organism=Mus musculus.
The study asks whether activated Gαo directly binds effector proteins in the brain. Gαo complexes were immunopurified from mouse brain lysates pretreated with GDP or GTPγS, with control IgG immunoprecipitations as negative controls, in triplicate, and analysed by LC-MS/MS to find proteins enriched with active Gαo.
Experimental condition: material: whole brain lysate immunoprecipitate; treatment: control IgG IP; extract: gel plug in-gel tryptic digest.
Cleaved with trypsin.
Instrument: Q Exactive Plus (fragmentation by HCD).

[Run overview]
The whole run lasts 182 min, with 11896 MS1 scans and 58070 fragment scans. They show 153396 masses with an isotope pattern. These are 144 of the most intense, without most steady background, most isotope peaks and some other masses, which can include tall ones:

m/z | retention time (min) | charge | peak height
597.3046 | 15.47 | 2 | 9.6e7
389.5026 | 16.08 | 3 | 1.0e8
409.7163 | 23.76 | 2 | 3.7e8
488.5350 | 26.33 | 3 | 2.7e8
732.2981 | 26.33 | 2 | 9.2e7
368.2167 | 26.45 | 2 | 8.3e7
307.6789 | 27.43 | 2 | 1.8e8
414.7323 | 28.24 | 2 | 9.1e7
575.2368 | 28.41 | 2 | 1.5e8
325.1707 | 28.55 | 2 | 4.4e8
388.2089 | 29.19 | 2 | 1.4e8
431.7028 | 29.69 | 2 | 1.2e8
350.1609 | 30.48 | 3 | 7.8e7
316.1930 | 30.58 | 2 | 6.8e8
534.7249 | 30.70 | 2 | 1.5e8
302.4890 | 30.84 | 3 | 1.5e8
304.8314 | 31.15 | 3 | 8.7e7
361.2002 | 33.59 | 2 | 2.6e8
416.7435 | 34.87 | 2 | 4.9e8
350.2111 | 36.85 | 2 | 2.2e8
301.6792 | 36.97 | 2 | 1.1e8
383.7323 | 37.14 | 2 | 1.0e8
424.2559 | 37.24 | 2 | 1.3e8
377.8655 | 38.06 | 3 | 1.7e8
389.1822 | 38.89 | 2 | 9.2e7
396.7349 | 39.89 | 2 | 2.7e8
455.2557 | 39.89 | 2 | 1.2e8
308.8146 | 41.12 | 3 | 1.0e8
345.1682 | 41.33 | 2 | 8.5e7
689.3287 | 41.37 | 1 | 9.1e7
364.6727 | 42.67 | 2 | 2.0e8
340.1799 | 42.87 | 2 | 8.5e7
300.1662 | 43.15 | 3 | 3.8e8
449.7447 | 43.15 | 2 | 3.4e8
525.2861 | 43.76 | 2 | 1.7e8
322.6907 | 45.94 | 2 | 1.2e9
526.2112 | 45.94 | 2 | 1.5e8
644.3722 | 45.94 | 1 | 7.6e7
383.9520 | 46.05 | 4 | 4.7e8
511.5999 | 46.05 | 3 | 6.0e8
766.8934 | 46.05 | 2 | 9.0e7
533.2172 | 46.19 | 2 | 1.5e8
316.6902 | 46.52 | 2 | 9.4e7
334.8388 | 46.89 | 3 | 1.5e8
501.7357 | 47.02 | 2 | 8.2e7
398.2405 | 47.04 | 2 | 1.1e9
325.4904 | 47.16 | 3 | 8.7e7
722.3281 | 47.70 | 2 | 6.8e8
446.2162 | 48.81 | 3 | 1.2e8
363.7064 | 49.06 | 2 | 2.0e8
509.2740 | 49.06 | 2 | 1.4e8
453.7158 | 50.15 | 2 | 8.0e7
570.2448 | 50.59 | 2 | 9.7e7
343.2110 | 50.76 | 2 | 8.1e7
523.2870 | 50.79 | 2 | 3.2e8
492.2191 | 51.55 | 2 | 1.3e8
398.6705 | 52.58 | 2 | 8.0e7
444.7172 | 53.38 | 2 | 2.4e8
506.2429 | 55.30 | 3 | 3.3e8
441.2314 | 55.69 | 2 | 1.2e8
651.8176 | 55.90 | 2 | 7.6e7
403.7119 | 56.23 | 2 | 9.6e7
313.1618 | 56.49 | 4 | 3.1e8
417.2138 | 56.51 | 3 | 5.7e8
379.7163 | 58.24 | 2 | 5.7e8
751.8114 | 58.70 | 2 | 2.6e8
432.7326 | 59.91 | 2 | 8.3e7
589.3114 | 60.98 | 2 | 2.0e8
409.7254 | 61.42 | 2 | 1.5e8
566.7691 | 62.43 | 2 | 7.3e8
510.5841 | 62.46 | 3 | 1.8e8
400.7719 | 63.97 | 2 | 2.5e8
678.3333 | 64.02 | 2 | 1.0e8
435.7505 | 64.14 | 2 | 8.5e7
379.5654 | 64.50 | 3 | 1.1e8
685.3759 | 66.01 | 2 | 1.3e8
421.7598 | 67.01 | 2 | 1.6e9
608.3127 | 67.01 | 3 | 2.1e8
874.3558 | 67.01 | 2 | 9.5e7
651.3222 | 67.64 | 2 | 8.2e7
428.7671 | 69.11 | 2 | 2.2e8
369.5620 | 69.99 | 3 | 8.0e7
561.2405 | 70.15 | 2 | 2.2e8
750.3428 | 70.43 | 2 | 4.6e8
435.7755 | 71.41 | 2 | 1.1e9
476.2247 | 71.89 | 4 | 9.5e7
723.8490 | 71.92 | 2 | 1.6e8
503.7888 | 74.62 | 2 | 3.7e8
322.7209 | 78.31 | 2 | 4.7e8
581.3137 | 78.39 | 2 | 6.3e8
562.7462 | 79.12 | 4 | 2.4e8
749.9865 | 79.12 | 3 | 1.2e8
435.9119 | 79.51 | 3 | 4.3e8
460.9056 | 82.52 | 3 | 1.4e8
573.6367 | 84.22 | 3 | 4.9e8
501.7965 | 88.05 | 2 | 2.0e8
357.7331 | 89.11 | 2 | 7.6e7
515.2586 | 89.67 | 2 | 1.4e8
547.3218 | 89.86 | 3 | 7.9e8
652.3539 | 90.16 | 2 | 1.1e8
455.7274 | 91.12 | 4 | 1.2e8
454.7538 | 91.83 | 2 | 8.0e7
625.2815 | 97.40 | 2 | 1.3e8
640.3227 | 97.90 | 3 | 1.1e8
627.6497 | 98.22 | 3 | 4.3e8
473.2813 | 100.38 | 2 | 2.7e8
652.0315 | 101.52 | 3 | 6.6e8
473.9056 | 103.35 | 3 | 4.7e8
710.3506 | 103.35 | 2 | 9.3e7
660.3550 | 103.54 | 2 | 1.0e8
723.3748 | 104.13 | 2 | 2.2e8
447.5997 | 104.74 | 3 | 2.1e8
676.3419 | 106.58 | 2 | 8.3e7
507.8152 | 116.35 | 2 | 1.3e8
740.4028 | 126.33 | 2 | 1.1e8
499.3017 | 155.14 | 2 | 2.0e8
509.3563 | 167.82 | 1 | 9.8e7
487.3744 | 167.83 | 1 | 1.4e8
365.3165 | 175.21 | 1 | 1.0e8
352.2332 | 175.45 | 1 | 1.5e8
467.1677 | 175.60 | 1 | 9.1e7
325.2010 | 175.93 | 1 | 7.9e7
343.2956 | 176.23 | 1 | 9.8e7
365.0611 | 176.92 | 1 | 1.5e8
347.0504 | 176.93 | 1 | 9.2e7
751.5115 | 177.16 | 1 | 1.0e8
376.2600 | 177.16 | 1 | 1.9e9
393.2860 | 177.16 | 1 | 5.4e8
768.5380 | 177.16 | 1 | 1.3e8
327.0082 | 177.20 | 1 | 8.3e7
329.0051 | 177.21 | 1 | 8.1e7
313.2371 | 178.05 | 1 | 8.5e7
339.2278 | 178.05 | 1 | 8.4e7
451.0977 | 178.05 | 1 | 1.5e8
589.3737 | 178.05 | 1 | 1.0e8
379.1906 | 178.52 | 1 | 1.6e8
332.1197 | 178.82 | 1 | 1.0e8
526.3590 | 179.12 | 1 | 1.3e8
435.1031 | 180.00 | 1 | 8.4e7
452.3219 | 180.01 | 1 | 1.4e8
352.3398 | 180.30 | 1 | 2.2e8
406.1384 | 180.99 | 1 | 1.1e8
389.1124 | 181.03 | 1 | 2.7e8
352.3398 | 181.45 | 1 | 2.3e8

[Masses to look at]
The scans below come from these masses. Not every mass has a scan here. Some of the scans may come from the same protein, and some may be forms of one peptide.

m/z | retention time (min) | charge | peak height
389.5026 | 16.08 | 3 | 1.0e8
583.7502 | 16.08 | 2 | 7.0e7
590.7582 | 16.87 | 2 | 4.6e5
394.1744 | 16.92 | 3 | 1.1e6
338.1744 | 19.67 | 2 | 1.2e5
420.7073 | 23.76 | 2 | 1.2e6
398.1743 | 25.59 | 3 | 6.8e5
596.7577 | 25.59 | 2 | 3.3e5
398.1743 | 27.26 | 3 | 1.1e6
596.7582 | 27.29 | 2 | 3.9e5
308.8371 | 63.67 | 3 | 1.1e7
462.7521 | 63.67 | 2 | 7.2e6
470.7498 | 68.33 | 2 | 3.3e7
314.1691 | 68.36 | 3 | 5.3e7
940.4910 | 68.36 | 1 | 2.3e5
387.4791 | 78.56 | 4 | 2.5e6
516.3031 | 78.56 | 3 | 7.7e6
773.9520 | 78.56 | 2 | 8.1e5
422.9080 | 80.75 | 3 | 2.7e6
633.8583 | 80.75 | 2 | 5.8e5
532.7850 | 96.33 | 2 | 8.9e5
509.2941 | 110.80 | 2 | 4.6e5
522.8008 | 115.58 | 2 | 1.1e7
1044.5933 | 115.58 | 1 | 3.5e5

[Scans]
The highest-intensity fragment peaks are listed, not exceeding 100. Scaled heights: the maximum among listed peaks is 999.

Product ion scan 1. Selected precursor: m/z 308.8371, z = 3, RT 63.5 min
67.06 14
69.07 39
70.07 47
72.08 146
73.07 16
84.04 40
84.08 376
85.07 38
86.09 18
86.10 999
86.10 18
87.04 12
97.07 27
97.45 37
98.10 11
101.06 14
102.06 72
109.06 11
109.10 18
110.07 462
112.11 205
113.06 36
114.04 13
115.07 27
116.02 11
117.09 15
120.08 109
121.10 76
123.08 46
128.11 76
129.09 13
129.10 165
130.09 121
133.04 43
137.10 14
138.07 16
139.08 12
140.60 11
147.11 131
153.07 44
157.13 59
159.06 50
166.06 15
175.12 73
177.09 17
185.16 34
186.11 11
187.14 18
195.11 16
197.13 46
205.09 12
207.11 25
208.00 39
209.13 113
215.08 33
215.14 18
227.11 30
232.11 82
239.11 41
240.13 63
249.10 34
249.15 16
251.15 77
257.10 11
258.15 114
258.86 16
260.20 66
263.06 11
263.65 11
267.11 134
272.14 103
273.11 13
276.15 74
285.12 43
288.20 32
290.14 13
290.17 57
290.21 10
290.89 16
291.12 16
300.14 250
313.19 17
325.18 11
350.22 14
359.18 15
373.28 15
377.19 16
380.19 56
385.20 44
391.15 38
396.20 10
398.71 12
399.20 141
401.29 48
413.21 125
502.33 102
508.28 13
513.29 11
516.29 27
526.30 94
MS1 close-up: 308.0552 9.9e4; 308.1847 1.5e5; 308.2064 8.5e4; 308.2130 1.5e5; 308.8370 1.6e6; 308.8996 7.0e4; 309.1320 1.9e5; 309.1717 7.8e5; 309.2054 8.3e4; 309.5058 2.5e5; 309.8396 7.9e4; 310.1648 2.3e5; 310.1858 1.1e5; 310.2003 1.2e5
Best match: (+26)-LC(cam)VLHEK
Probability: 90%
Runners-up: n/a
Assignments: 72.08 = Imm-V, 84.04 = Imm-E-H2O, 84.08 = Imm-K-NH3, 86.10 = Imm-L/I, 102.06 = Imm-E, 110.07 = Imm-H, 112.11 = a1, 129.10 = y1-H2O, 130.09 = y1-NH3, 133.04 = Imm-C(cam), 147.11 = y1, 207.11 = y3(2+), 209.13 = y5(3+), 239.11 = internal-HE-CO, 249.10 = internal-HE-H2O, 251.15 = internal-LH, 258.15 = y2-H2O, 263.65 = y4(2+), 267.11 = internal-HE, 272.14 = a2, 276.15 = y2, 300.14 = b2, 313.19 = y5(2+), 325.18 = b5(2+), 350.22 = internal-VLH, 380.19 = internal-LHE, 399.20 = b3, 413.21 = y3, 508.28 = y4-H2O, 526.30 = y4

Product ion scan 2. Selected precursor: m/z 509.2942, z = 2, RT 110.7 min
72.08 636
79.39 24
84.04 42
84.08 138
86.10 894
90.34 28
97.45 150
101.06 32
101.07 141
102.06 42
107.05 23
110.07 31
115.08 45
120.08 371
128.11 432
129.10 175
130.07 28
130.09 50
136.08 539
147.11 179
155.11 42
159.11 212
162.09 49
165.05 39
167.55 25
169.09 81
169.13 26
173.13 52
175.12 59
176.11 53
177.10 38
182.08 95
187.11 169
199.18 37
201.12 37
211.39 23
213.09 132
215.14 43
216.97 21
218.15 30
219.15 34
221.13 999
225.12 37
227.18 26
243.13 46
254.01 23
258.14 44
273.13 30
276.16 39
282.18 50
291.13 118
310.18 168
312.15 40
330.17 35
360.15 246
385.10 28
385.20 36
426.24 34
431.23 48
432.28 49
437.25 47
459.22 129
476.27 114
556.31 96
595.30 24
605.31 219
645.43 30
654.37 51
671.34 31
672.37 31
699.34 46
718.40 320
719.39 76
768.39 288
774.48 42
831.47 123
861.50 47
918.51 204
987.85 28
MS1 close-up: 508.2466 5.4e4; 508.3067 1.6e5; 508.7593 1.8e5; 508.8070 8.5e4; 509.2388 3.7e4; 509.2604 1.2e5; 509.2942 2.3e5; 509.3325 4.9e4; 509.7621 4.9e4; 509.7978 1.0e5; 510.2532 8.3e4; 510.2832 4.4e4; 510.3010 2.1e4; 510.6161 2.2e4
Best match: VSILESLEK
Probability: 99%
Runners-up: n/a
Assignments: 72.08 = Imm-V, 84.04 = Imm-E-H2O, 84.08 = Imm-K-NH3, 86.10 = Imm-L/I, 102.06 = Imm-E, 129.10 = y1-H2O, 130.09 = y1-NH3, 147.11 = y1, 159.11 = a2, 187.11 = b2, 258.14 = y2-H2O, 276.16 = y2, 282.18 = b3-H2O, 312.15 = internal-LES-H2O, 330.17 = internal-LES, 476.27 = y4, 605.31 = y5, 718.40 = y6, 831.47 = y7, 918.51 = y8

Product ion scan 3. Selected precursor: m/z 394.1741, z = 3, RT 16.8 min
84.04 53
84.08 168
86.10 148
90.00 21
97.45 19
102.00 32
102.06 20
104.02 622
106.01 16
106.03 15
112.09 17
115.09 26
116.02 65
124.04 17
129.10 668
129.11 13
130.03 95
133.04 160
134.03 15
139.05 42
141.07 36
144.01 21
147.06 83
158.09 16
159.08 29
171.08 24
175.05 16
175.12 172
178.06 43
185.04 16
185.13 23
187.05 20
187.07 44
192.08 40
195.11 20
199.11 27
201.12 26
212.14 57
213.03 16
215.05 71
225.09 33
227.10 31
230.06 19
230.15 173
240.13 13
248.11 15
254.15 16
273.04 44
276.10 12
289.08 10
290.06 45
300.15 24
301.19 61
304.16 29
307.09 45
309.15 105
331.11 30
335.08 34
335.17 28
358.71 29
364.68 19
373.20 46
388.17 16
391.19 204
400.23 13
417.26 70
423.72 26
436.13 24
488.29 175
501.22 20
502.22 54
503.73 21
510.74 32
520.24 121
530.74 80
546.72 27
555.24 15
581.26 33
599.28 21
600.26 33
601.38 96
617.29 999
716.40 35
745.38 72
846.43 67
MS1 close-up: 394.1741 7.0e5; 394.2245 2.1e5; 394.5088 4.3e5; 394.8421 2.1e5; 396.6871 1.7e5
Best match: C(pam)C(cam)TKPESER
Probability: 90%
Runners-up: n/a
Assignments: 84.04 = Imm-E-H2O, 84.08 = Imm-K-NH3, 102.06 = Imm-E, 112.09 = Imm-R-NH3, 133.04 = Imm-C(cam), 147.06 = a1, 158.09 = y1-NH3, 175.12 = y1, 304.16 = y2, 307.09 = a2, 309.15 = y5(2+), 335.08 = b2, 364.68 = y6-NH3(2+), 373.20 = y6(2+), 388.17 = precursor-H2O(3+), 391.19 = y3, 423.72 = y7(2+), 436.13 = b3, 502.22 = y4-H2O, 503.73 = y8(2+), 520.24 = y4, 599.28 = y5-H2O, 600.26 = y5-NH3, 617.29 = y5, 745.38 = y6, 846.43 = y7

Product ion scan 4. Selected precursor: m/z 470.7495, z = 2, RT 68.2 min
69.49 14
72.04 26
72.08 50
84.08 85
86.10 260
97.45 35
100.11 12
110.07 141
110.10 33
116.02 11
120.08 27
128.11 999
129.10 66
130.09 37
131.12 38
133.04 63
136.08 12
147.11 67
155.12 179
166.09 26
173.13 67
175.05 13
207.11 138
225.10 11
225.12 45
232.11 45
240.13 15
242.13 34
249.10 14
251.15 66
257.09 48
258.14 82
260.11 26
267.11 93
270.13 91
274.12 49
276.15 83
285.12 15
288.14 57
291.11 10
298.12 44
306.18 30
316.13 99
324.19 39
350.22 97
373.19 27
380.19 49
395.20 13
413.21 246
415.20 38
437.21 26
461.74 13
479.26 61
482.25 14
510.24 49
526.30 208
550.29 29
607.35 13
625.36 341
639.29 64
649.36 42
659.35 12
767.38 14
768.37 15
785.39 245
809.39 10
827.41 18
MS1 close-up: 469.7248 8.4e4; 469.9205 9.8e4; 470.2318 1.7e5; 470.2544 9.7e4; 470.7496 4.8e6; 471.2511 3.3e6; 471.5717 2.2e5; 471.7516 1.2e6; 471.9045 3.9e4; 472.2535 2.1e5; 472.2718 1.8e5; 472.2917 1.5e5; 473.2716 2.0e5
Against scan 1, the neutral mass is about 15.99 Da heavier. Recurring here: scan 1's y1, y2, y3 and y4. Shifted by that mass: that scan's b2 to 316.13, b3 to 415.20.
Best match: (ac)-LC(cam)VLHEK
Probability: 85%
Runners-up: none of these, probability 15%
Assignments: 72.08 = Imm-V, 84.08 = Imm-K-NH3, 86.10 = Imm-L/I, 110.07 = Imm-H, 128.11 = a1, 129.10 = y1-H2O, 130.09 = y1-NH3, 133.04 = Imm-C(cam), 147.11 = y1, 232.11 = internal-C(cam)V-CO, 249.10 = internal-HE-H2O, 251.15 = internal-LH, 258.14 = y2-H2O, 260.11 = internal-C(cam)V, 267.11 = internal-HE, 276.15 = y2, 288.14 = a2, 298.12 = b2-H2O, 316.13 = b2, 350.22 = internal-VLH, 373.19 = internal-C(cam)VL, 380.19 = internal-LHE, 395.20 = y3-H2O, 413.21 = y3, 415.20 = b3, 461.74 = precursor-H2O(2+), 479.26 = internal-VLHE, 510.24 = internal-C(cam)VLH, 526.30 = y4, 607.35 = y5-H2O, 625.36 = y5, 767.38 = y6-H2O, 768.37 = y6-NH3, 785.39 = y6

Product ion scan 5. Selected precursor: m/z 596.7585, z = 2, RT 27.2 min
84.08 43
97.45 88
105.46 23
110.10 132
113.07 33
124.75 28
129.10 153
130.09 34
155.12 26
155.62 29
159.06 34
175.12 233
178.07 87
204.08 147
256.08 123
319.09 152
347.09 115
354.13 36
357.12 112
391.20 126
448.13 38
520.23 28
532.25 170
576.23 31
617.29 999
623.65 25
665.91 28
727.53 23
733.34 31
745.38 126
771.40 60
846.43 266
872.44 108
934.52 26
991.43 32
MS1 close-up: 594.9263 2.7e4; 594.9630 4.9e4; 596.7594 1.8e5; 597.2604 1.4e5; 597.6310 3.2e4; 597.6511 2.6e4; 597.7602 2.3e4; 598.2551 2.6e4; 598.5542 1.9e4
Relative to scan 3, the neutral mass is about 12.00 Da heavier. Shared peaks include scan 3's y1, y3, y4, y5, y6 and y7. Moved by the same mass: that scan's b2 to 347.09, b3 to 448.13.
Best match: (+26)-C(cam)C(cam)TKPESER
Probability: 90%
Runners-up: n/a
Assignments: 84.08 = Imm-K-NH3, 159.06 = a1, 175.12 = y1, 319.09 = a2, 347.09 = b2, 391.20 = y3, 448.13 = b3, 520.23 = y4, 576.23 = b4, 617.29 = y5, 745.38 = y6, 846.43 = y7

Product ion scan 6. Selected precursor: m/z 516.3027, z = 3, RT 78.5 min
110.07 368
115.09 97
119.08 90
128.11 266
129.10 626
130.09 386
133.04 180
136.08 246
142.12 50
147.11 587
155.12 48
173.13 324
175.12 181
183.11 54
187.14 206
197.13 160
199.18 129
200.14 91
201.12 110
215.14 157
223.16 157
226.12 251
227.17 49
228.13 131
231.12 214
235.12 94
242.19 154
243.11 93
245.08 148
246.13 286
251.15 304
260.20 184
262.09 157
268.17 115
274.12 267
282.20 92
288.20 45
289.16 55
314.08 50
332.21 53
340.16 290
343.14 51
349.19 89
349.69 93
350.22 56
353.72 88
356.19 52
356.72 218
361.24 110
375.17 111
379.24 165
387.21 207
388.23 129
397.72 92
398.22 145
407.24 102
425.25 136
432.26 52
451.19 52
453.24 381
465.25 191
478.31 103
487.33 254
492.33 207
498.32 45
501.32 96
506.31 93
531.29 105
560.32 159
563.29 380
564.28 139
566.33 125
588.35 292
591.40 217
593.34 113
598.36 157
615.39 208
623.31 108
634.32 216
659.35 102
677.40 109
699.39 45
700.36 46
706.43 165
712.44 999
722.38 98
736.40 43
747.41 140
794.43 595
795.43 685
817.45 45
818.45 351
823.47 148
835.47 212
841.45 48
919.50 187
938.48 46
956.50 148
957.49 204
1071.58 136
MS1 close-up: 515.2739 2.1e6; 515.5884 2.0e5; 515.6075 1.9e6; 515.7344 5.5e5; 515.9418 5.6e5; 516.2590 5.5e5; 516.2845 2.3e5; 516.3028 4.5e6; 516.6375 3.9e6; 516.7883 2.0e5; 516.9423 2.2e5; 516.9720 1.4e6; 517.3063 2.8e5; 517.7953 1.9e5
Best match: LKHLVDEPQNLIK
Probability: 99%
Runners-up: n/a
Assignments: 110.07 = Imm-H, 129.10 = y1-H2O, 130.09 = y1-NH3, 147.11 = y1, 187.14 = y3(2+), 242.19 = b2, 260.20 = y2, 340.16 = internal-PQN, 350.22 = internal-HLV, 353.72 = b6(2+), 356.19 = internal-QNL, 356.72 = y6(2+), 361.24 = b3-H2O, 379.24 = b3, 453.24 = internal-PQNL, 465.25 = internal-HLVD, 478.31 = internal-KHLV, 487.33 = y4, 492.33 = b4, 566.33 = internal-PQNLI, 591.40 = b5, 598.36 = y5-NH3, 615.39 = y5, 706.43 = b6, 712.44 = y6, 817.45 = b7-H2O, 818.45 = b7-NH3, 823.47 = y7-H2O, 835.47 = b7, 938.48 = y8-H2O, 956.50 = y8

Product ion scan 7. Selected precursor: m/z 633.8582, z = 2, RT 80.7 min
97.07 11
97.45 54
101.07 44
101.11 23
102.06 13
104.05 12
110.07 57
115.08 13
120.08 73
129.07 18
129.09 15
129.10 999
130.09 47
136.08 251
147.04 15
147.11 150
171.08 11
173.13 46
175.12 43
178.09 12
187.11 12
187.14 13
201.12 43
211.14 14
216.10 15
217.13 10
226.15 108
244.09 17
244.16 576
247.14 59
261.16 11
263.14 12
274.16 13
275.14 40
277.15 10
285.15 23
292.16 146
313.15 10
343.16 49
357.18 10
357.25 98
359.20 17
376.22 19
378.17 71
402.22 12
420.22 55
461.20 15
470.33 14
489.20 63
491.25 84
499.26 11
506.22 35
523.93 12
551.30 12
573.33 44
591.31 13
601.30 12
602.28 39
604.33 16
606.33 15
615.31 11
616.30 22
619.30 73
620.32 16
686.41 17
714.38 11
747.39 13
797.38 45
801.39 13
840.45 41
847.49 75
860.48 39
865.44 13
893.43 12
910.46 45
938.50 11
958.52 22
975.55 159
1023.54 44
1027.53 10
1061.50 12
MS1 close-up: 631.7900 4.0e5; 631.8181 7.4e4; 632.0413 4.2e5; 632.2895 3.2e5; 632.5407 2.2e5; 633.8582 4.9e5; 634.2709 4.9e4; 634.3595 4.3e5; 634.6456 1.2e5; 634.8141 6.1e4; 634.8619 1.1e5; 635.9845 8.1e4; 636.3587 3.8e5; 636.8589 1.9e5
Best match: YKQDVYLLPK
Probability: 99%
Runners-up: n/a
Assignments: 101.07 = Imm-Q, 101.11 = Imm-K, 129.10 = y1-H2O, 130.09 = y1-NH3, 136.08 = Imm-Y, 147.11 = y1, 211.14 = internal-LP, 216.10 = internal-QD-CO, 226.15 = y2-H2O, 244.09 = internal-QD, 244.16 = y2, 263.14 = internal-VY, 274.16 = b2-H2O, 275.14 = b2-NH3, 277.15 = internal-YL, 292.16 = b2, 343.16 = internal-QDV, 357.25 = y3, 376.22 = internal-VYL, 378.17 = internal-DVY, 402.22 = b3-H2O, 420.22 = b3, 470.33 = y4, 491.25 = internal-DVYL, 506.22 = internal-QDVY, 616.30 = b5-H2O, 797.38 = b6, 847.49 = y7, 910.46 = b7, 958.52 = y8-NH3, 975.55 = y8, 1023.54 = b8

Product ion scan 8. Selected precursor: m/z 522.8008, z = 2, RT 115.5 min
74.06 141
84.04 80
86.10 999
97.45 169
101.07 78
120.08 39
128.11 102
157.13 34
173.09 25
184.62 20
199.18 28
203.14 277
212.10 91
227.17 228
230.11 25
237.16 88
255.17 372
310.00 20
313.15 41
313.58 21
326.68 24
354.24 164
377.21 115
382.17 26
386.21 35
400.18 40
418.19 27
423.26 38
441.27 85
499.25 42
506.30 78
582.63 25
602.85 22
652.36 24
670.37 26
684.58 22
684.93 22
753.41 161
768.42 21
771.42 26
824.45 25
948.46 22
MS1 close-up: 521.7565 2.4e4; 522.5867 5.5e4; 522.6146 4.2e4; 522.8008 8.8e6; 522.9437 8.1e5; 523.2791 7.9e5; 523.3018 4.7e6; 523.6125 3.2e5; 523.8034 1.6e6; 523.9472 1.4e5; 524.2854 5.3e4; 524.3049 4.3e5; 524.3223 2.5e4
Best match: (ac)-LVVSTQTALA
Probability: 85%
Runners-up: none of these, probability 15%
Assignments: 74.06 = Imm-T, 84.04 = Imm-Q-NH3, 86.10 = Imm-L/I, 101.07 = Imm-Q, 128.11 = a1, 173.09 = internal-TA, 203.14 = y2, 212.10 = internal-TQ-H2O, 227.17 = a2, 230.11 = internal-TQ, 237.16 = b2-H2O, 255.17 = b2, 354.24 = b3, 423.26 = b4-H2O, 441.27 = b4, 652.36 = b6-H2O, 670.37 = b6, 753.41 = b7-H2O, 771.42 = b7, 824.45 = b8-H2O

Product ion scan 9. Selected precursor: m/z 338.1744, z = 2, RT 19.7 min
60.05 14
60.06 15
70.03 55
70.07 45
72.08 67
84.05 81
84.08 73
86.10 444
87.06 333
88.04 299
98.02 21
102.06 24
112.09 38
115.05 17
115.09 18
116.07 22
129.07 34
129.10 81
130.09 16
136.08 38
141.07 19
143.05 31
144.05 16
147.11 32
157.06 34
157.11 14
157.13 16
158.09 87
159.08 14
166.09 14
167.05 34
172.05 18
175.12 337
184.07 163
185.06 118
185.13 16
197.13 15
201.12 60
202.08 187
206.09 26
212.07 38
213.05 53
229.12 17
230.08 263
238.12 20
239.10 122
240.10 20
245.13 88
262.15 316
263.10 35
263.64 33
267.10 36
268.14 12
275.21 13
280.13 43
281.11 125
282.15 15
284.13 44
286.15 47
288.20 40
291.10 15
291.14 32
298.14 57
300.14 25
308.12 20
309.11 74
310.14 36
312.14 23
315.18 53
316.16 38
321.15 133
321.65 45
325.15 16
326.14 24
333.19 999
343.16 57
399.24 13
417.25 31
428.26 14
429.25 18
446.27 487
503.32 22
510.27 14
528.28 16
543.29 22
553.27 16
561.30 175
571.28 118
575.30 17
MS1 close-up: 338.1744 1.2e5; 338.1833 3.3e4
Best match: GGDLGTR
Probability: 80%
Runners-up: none of these, probability 20%
Assignments: 86.10 = Imm-L/I, 87.06 = a2, 88.04 = Imm-D, 112.09 = Imm-R-NH3, 115.05 = b2, 141.07 = internal-GT-H2O, 157.11 = y1-H2O, 158.09 = y1-NH3, 159.08 = internal-GT, 175.12 = y1, 201.12 = internal-DL-CO, 202.08 = a3, 212.07 = b3-H2O, 229.12 = internal-DL, 230.08 = b3, 315.18 = y3-H2O, 316.16 = y3-NH3, 325.15 = b4-H2O, 333.19 = y3, 343.16 = b4, 428.26 = y4-H2O, 429.25 = y4-NH3, 446.27 = y4, 543.29 = y5-H2O, 561.30 = y5

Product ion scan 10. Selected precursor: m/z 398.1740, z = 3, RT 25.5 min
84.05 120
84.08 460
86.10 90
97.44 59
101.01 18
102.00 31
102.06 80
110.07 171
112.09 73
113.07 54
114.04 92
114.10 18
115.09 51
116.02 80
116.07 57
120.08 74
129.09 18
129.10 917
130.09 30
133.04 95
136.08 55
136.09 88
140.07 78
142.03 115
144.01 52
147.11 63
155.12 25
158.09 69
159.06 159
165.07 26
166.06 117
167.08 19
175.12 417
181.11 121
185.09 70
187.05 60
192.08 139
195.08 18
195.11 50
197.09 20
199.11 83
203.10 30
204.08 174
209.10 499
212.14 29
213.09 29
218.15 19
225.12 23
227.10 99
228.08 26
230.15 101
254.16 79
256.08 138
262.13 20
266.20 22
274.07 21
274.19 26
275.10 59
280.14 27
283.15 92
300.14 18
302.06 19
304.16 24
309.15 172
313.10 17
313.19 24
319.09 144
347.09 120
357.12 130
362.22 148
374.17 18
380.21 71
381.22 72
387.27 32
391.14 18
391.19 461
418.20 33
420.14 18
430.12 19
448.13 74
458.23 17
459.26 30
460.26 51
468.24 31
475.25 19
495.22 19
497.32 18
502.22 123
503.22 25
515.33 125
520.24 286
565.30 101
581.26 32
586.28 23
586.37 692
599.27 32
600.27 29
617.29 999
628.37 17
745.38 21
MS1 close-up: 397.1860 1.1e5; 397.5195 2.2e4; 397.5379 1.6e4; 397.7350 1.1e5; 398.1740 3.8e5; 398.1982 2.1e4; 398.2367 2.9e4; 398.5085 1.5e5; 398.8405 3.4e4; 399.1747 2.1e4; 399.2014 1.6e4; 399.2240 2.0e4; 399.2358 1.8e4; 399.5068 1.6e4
The same neutral mass as scan 5, at another charge, but 2 min earlier. Shared peaks include that scan's b2, b3, y1, y3, y4, y5 and y6.
Best match: (+26)-C(cam)C(cam)TKPESER
Probability: 90%
Runners-up: n/a
Assignments: 84.05 = Imm-E-H2O, 84.08 = Imm-K-NH3, 102.06 = Imm-E, 112.09 = Imm-R-NH3, 133.04 = Imm-C(cam), 158.09 = y1-NH3, 159.06 = a1, 175.12 = y1, 187.05 = b1, 300.14 = y5-H2O(2+), 304.16 = y2, 309.15 = y5(2+), 319.09 = a2, 347.09 = b2, 374.17 = y3-NH3, 391.19 = y3, 420.14 = a3, 430.12 = b3-H2O, 448.13 = b3, 495.22 = y8-NH3(2+), 502.22 = y4-H2O, 520.24 = y4, 599.27 = y5-H2O, 600.27 = y5-NH3, 617.29 = y5, 745.38 = y6

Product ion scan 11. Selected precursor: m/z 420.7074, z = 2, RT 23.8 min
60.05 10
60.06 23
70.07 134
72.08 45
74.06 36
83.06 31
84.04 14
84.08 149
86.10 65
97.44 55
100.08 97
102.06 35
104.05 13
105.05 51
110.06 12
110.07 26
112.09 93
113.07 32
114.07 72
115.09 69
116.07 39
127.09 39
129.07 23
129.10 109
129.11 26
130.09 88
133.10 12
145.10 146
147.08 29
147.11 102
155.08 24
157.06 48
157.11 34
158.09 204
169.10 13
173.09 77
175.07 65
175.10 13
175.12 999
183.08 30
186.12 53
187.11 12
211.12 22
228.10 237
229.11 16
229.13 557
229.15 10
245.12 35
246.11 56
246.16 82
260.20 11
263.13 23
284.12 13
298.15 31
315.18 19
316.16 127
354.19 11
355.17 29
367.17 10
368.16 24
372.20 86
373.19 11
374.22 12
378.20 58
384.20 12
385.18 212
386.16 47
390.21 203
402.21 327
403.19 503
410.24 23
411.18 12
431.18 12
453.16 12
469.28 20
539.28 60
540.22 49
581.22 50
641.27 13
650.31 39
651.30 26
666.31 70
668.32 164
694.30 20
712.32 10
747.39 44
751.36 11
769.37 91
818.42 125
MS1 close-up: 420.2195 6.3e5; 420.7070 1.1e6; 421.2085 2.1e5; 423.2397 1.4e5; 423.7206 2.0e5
Best match: ATEEQLK with a sodium ion in place of a proton (+21.982 Da); the site is not settled
Probability: 90%
Runners-up: n/a
Assignments: 74.06 = Imm-T, 84.04 = Imm-E-H2O, 84.08 = Imm-K-NH3, 86.10 = Imm-L/I, 102.06 = Imm-E, 129.10 = y1-H2O, 130.09 = y1-NH3, 145.10 = a2, 147.11 = y1, 155.08 = b2-H2O, 173.09 = b2, 260.20 = y2, 284.12 = b3-H2O, 385.18 = y6(2+), 453.16 = b4, 539.28 = y4, 581.22 = b5, 650.31 = y5-H2O, 651.30 = y5-NH3, 666.31 = a6, 668.32 = y5, 694.30 = b6, 751.36 = y6-H2O, 769.37 = y6

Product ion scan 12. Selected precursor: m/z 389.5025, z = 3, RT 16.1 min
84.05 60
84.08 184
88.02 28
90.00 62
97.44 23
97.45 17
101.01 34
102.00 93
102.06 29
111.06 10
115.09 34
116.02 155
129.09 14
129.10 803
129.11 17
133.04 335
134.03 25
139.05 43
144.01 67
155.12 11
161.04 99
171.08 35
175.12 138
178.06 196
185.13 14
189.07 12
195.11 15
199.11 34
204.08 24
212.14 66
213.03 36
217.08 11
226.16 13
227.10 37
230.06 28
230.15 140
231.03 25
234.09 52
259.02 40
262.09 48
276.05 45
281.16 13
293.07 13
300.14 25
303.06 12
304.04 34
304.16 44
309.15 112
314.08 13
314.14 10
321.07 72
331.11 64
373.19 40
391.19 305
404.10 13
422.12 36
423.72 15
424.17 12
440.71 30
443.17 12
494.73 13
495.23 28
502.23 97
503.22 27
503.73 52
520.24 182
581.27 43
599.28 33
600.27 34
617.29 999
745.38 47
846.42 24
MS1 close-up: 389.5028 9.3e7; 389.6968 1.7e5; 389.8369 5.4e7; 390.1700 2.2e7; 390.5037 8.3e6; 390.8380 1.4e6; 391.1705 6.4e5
Relative to scan 3, the neutral mass is about 14.01 Da lighter. Shared peaks include scan 3's y3, y4, y5, y5(2+), y6, y6(2+), y7(2+) and y8(2+). Moved by the same mass: scan 3's b2 to 321.07, b3 to 422.12.
Best match: C(cam)C(cam)TKPESER
Probability: 99%
Runners-up: n/a
Assignments: 84.05 = Imm-E-H2O, 84.08 = Imm-K-NH3, 102.06 = Imm-E, 133.04 = a1, 175.12 = y1, 199.11 = internal-PE-CO, 212.14 = internal-TK-H2O, 217.08 = internal-ES, 226.16 = internal-KP, 227.10 = internal-PE, 230.15 = internal-TK, 234.09 = internal-C(cam)T-CO, 262.09 = internal-C(cam)T, 293.07 = a2, 300.14 = y5-H2O(2+), 303.06 = b2-H2O, 304.16 = y2, 309.15 = y5(2+), 314.14 = internal-PES, 321.07 = b2, 373.19 = y6(2+), 391.19 = y3, 404.10 = b3-H2O, 422.12 = b3, 423.72 = y7(2+), 443.17 = internal-PESE, 494.73 = y8-H2O(2+), 495.23 = y8-NH3(2+), 502.23 = y4-H2O, 503.73 = y8(2+), 520.24 = y4, 599.28 = y5-H2O, 600.27 = y5-NH3, 617.29 = y5, 745.38 = y6

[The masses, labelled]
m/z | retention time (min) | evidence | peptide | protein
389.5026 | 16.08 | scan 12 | C(cam)C(cam)TKPESER | ALB of Bos taurus, a contaminant
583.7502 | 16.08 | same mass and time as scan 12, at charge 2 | C(cam)C(cam)TKPESER | ALB of Bos taurus, a contaminant
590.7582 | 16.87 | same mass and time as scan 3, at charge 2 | C(pam)C(cam)TKPESER | ALB of Bos taurus, a contaminant
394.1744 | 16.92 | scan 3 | C(pam)C(cam)TKPESER | ALB of Bos taurus, a contaminant
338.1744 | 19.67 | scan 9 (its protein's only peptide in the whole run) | GGDLGTR (uncertain) | Grin2d, if the peptide is right (rests on one peptide)
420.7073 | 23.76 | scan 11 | ATEEQLK plus a sodium ion in place of a proton (+21.982 Da), site not determined | ALB of Bos taurus (or a close relative), a contaminant
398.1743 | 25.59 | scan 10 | (+26)-C(cam)C(cam)TKPESER | ALB of Bos taurus, a contaminant
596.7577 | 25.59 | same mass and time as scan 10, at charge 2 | (+26)-C(cam)C(cam)TKPESER | ALB of Bos taurus, a contaminant
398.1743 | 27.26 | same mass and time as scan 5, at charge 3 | (+26)-C(cam)C(cam)TKPESER | ALB of Bos taurus, a contaminant
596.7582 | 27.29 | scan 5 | (+26)-C(cam)C(cam)TKPESER | ALB of Bos taurus, a contaminant
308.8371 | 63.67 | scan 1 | (+26)-LC(cam)VLHEK | ALB of Bos taurus, a contaminant
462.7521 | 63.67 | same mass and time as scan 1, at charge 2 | (+26)-LC(cam)VLHEK | ALB of Bos taurus, a contaminant
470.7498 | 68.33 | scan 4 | (ac)-LC(cam)VLHEK | ALB of Bos taurus, a contaminant
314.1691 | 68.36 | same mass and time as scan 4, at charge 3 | (ac)-LC(cam)VLHEK | ALB of Bos taurus, a contaminant
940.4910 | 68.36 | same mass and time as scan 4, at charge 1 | (ac)-LC(cam)VLHEK | ALB of Bos taurus, a contaminant
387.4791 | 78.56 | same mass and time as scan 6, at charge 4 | LKHLVDEPQNLIK | ALB of Bos taurus, a contaminant
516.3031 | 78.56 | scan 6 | LKHLVDEPQNLIK | ALB of Bos taurus, a contaminant
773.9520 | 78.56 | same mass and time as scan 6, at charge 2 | LKHLVDEPQNLIK | ALB of Bos taurus, a contaminant
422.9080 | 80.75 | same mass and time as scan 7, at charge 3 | YKQDVYLLPK | Ahcyl1 (or a close relative)
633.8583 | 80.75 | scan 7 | YKQDVYLLPK | Ahcyl1 (or a close relative)
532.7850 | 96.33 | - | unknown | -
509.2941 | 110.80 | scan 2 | VSILESLEK | Prkar1b
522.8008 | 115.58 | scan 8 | (ac)-LVVSTQTALA | ALB of Bos taurus, a contaminant
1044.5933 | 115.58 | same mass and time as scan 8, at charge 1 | (ac)-LVVSTQTALA | ALB of Bos taurus, a contaminant

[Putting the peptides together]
- Scans 1, 3, 4, 5, 6, 8, 10, 11 and 12: 5 peptides of Albumin (ALB, P02769, Bos taurus), a common contaminant. These scans cover residues 400-412, 460-468, 483-489, 562-568 and 598-607 of its 607 residues. 1 of the peptides could also come from a close relative.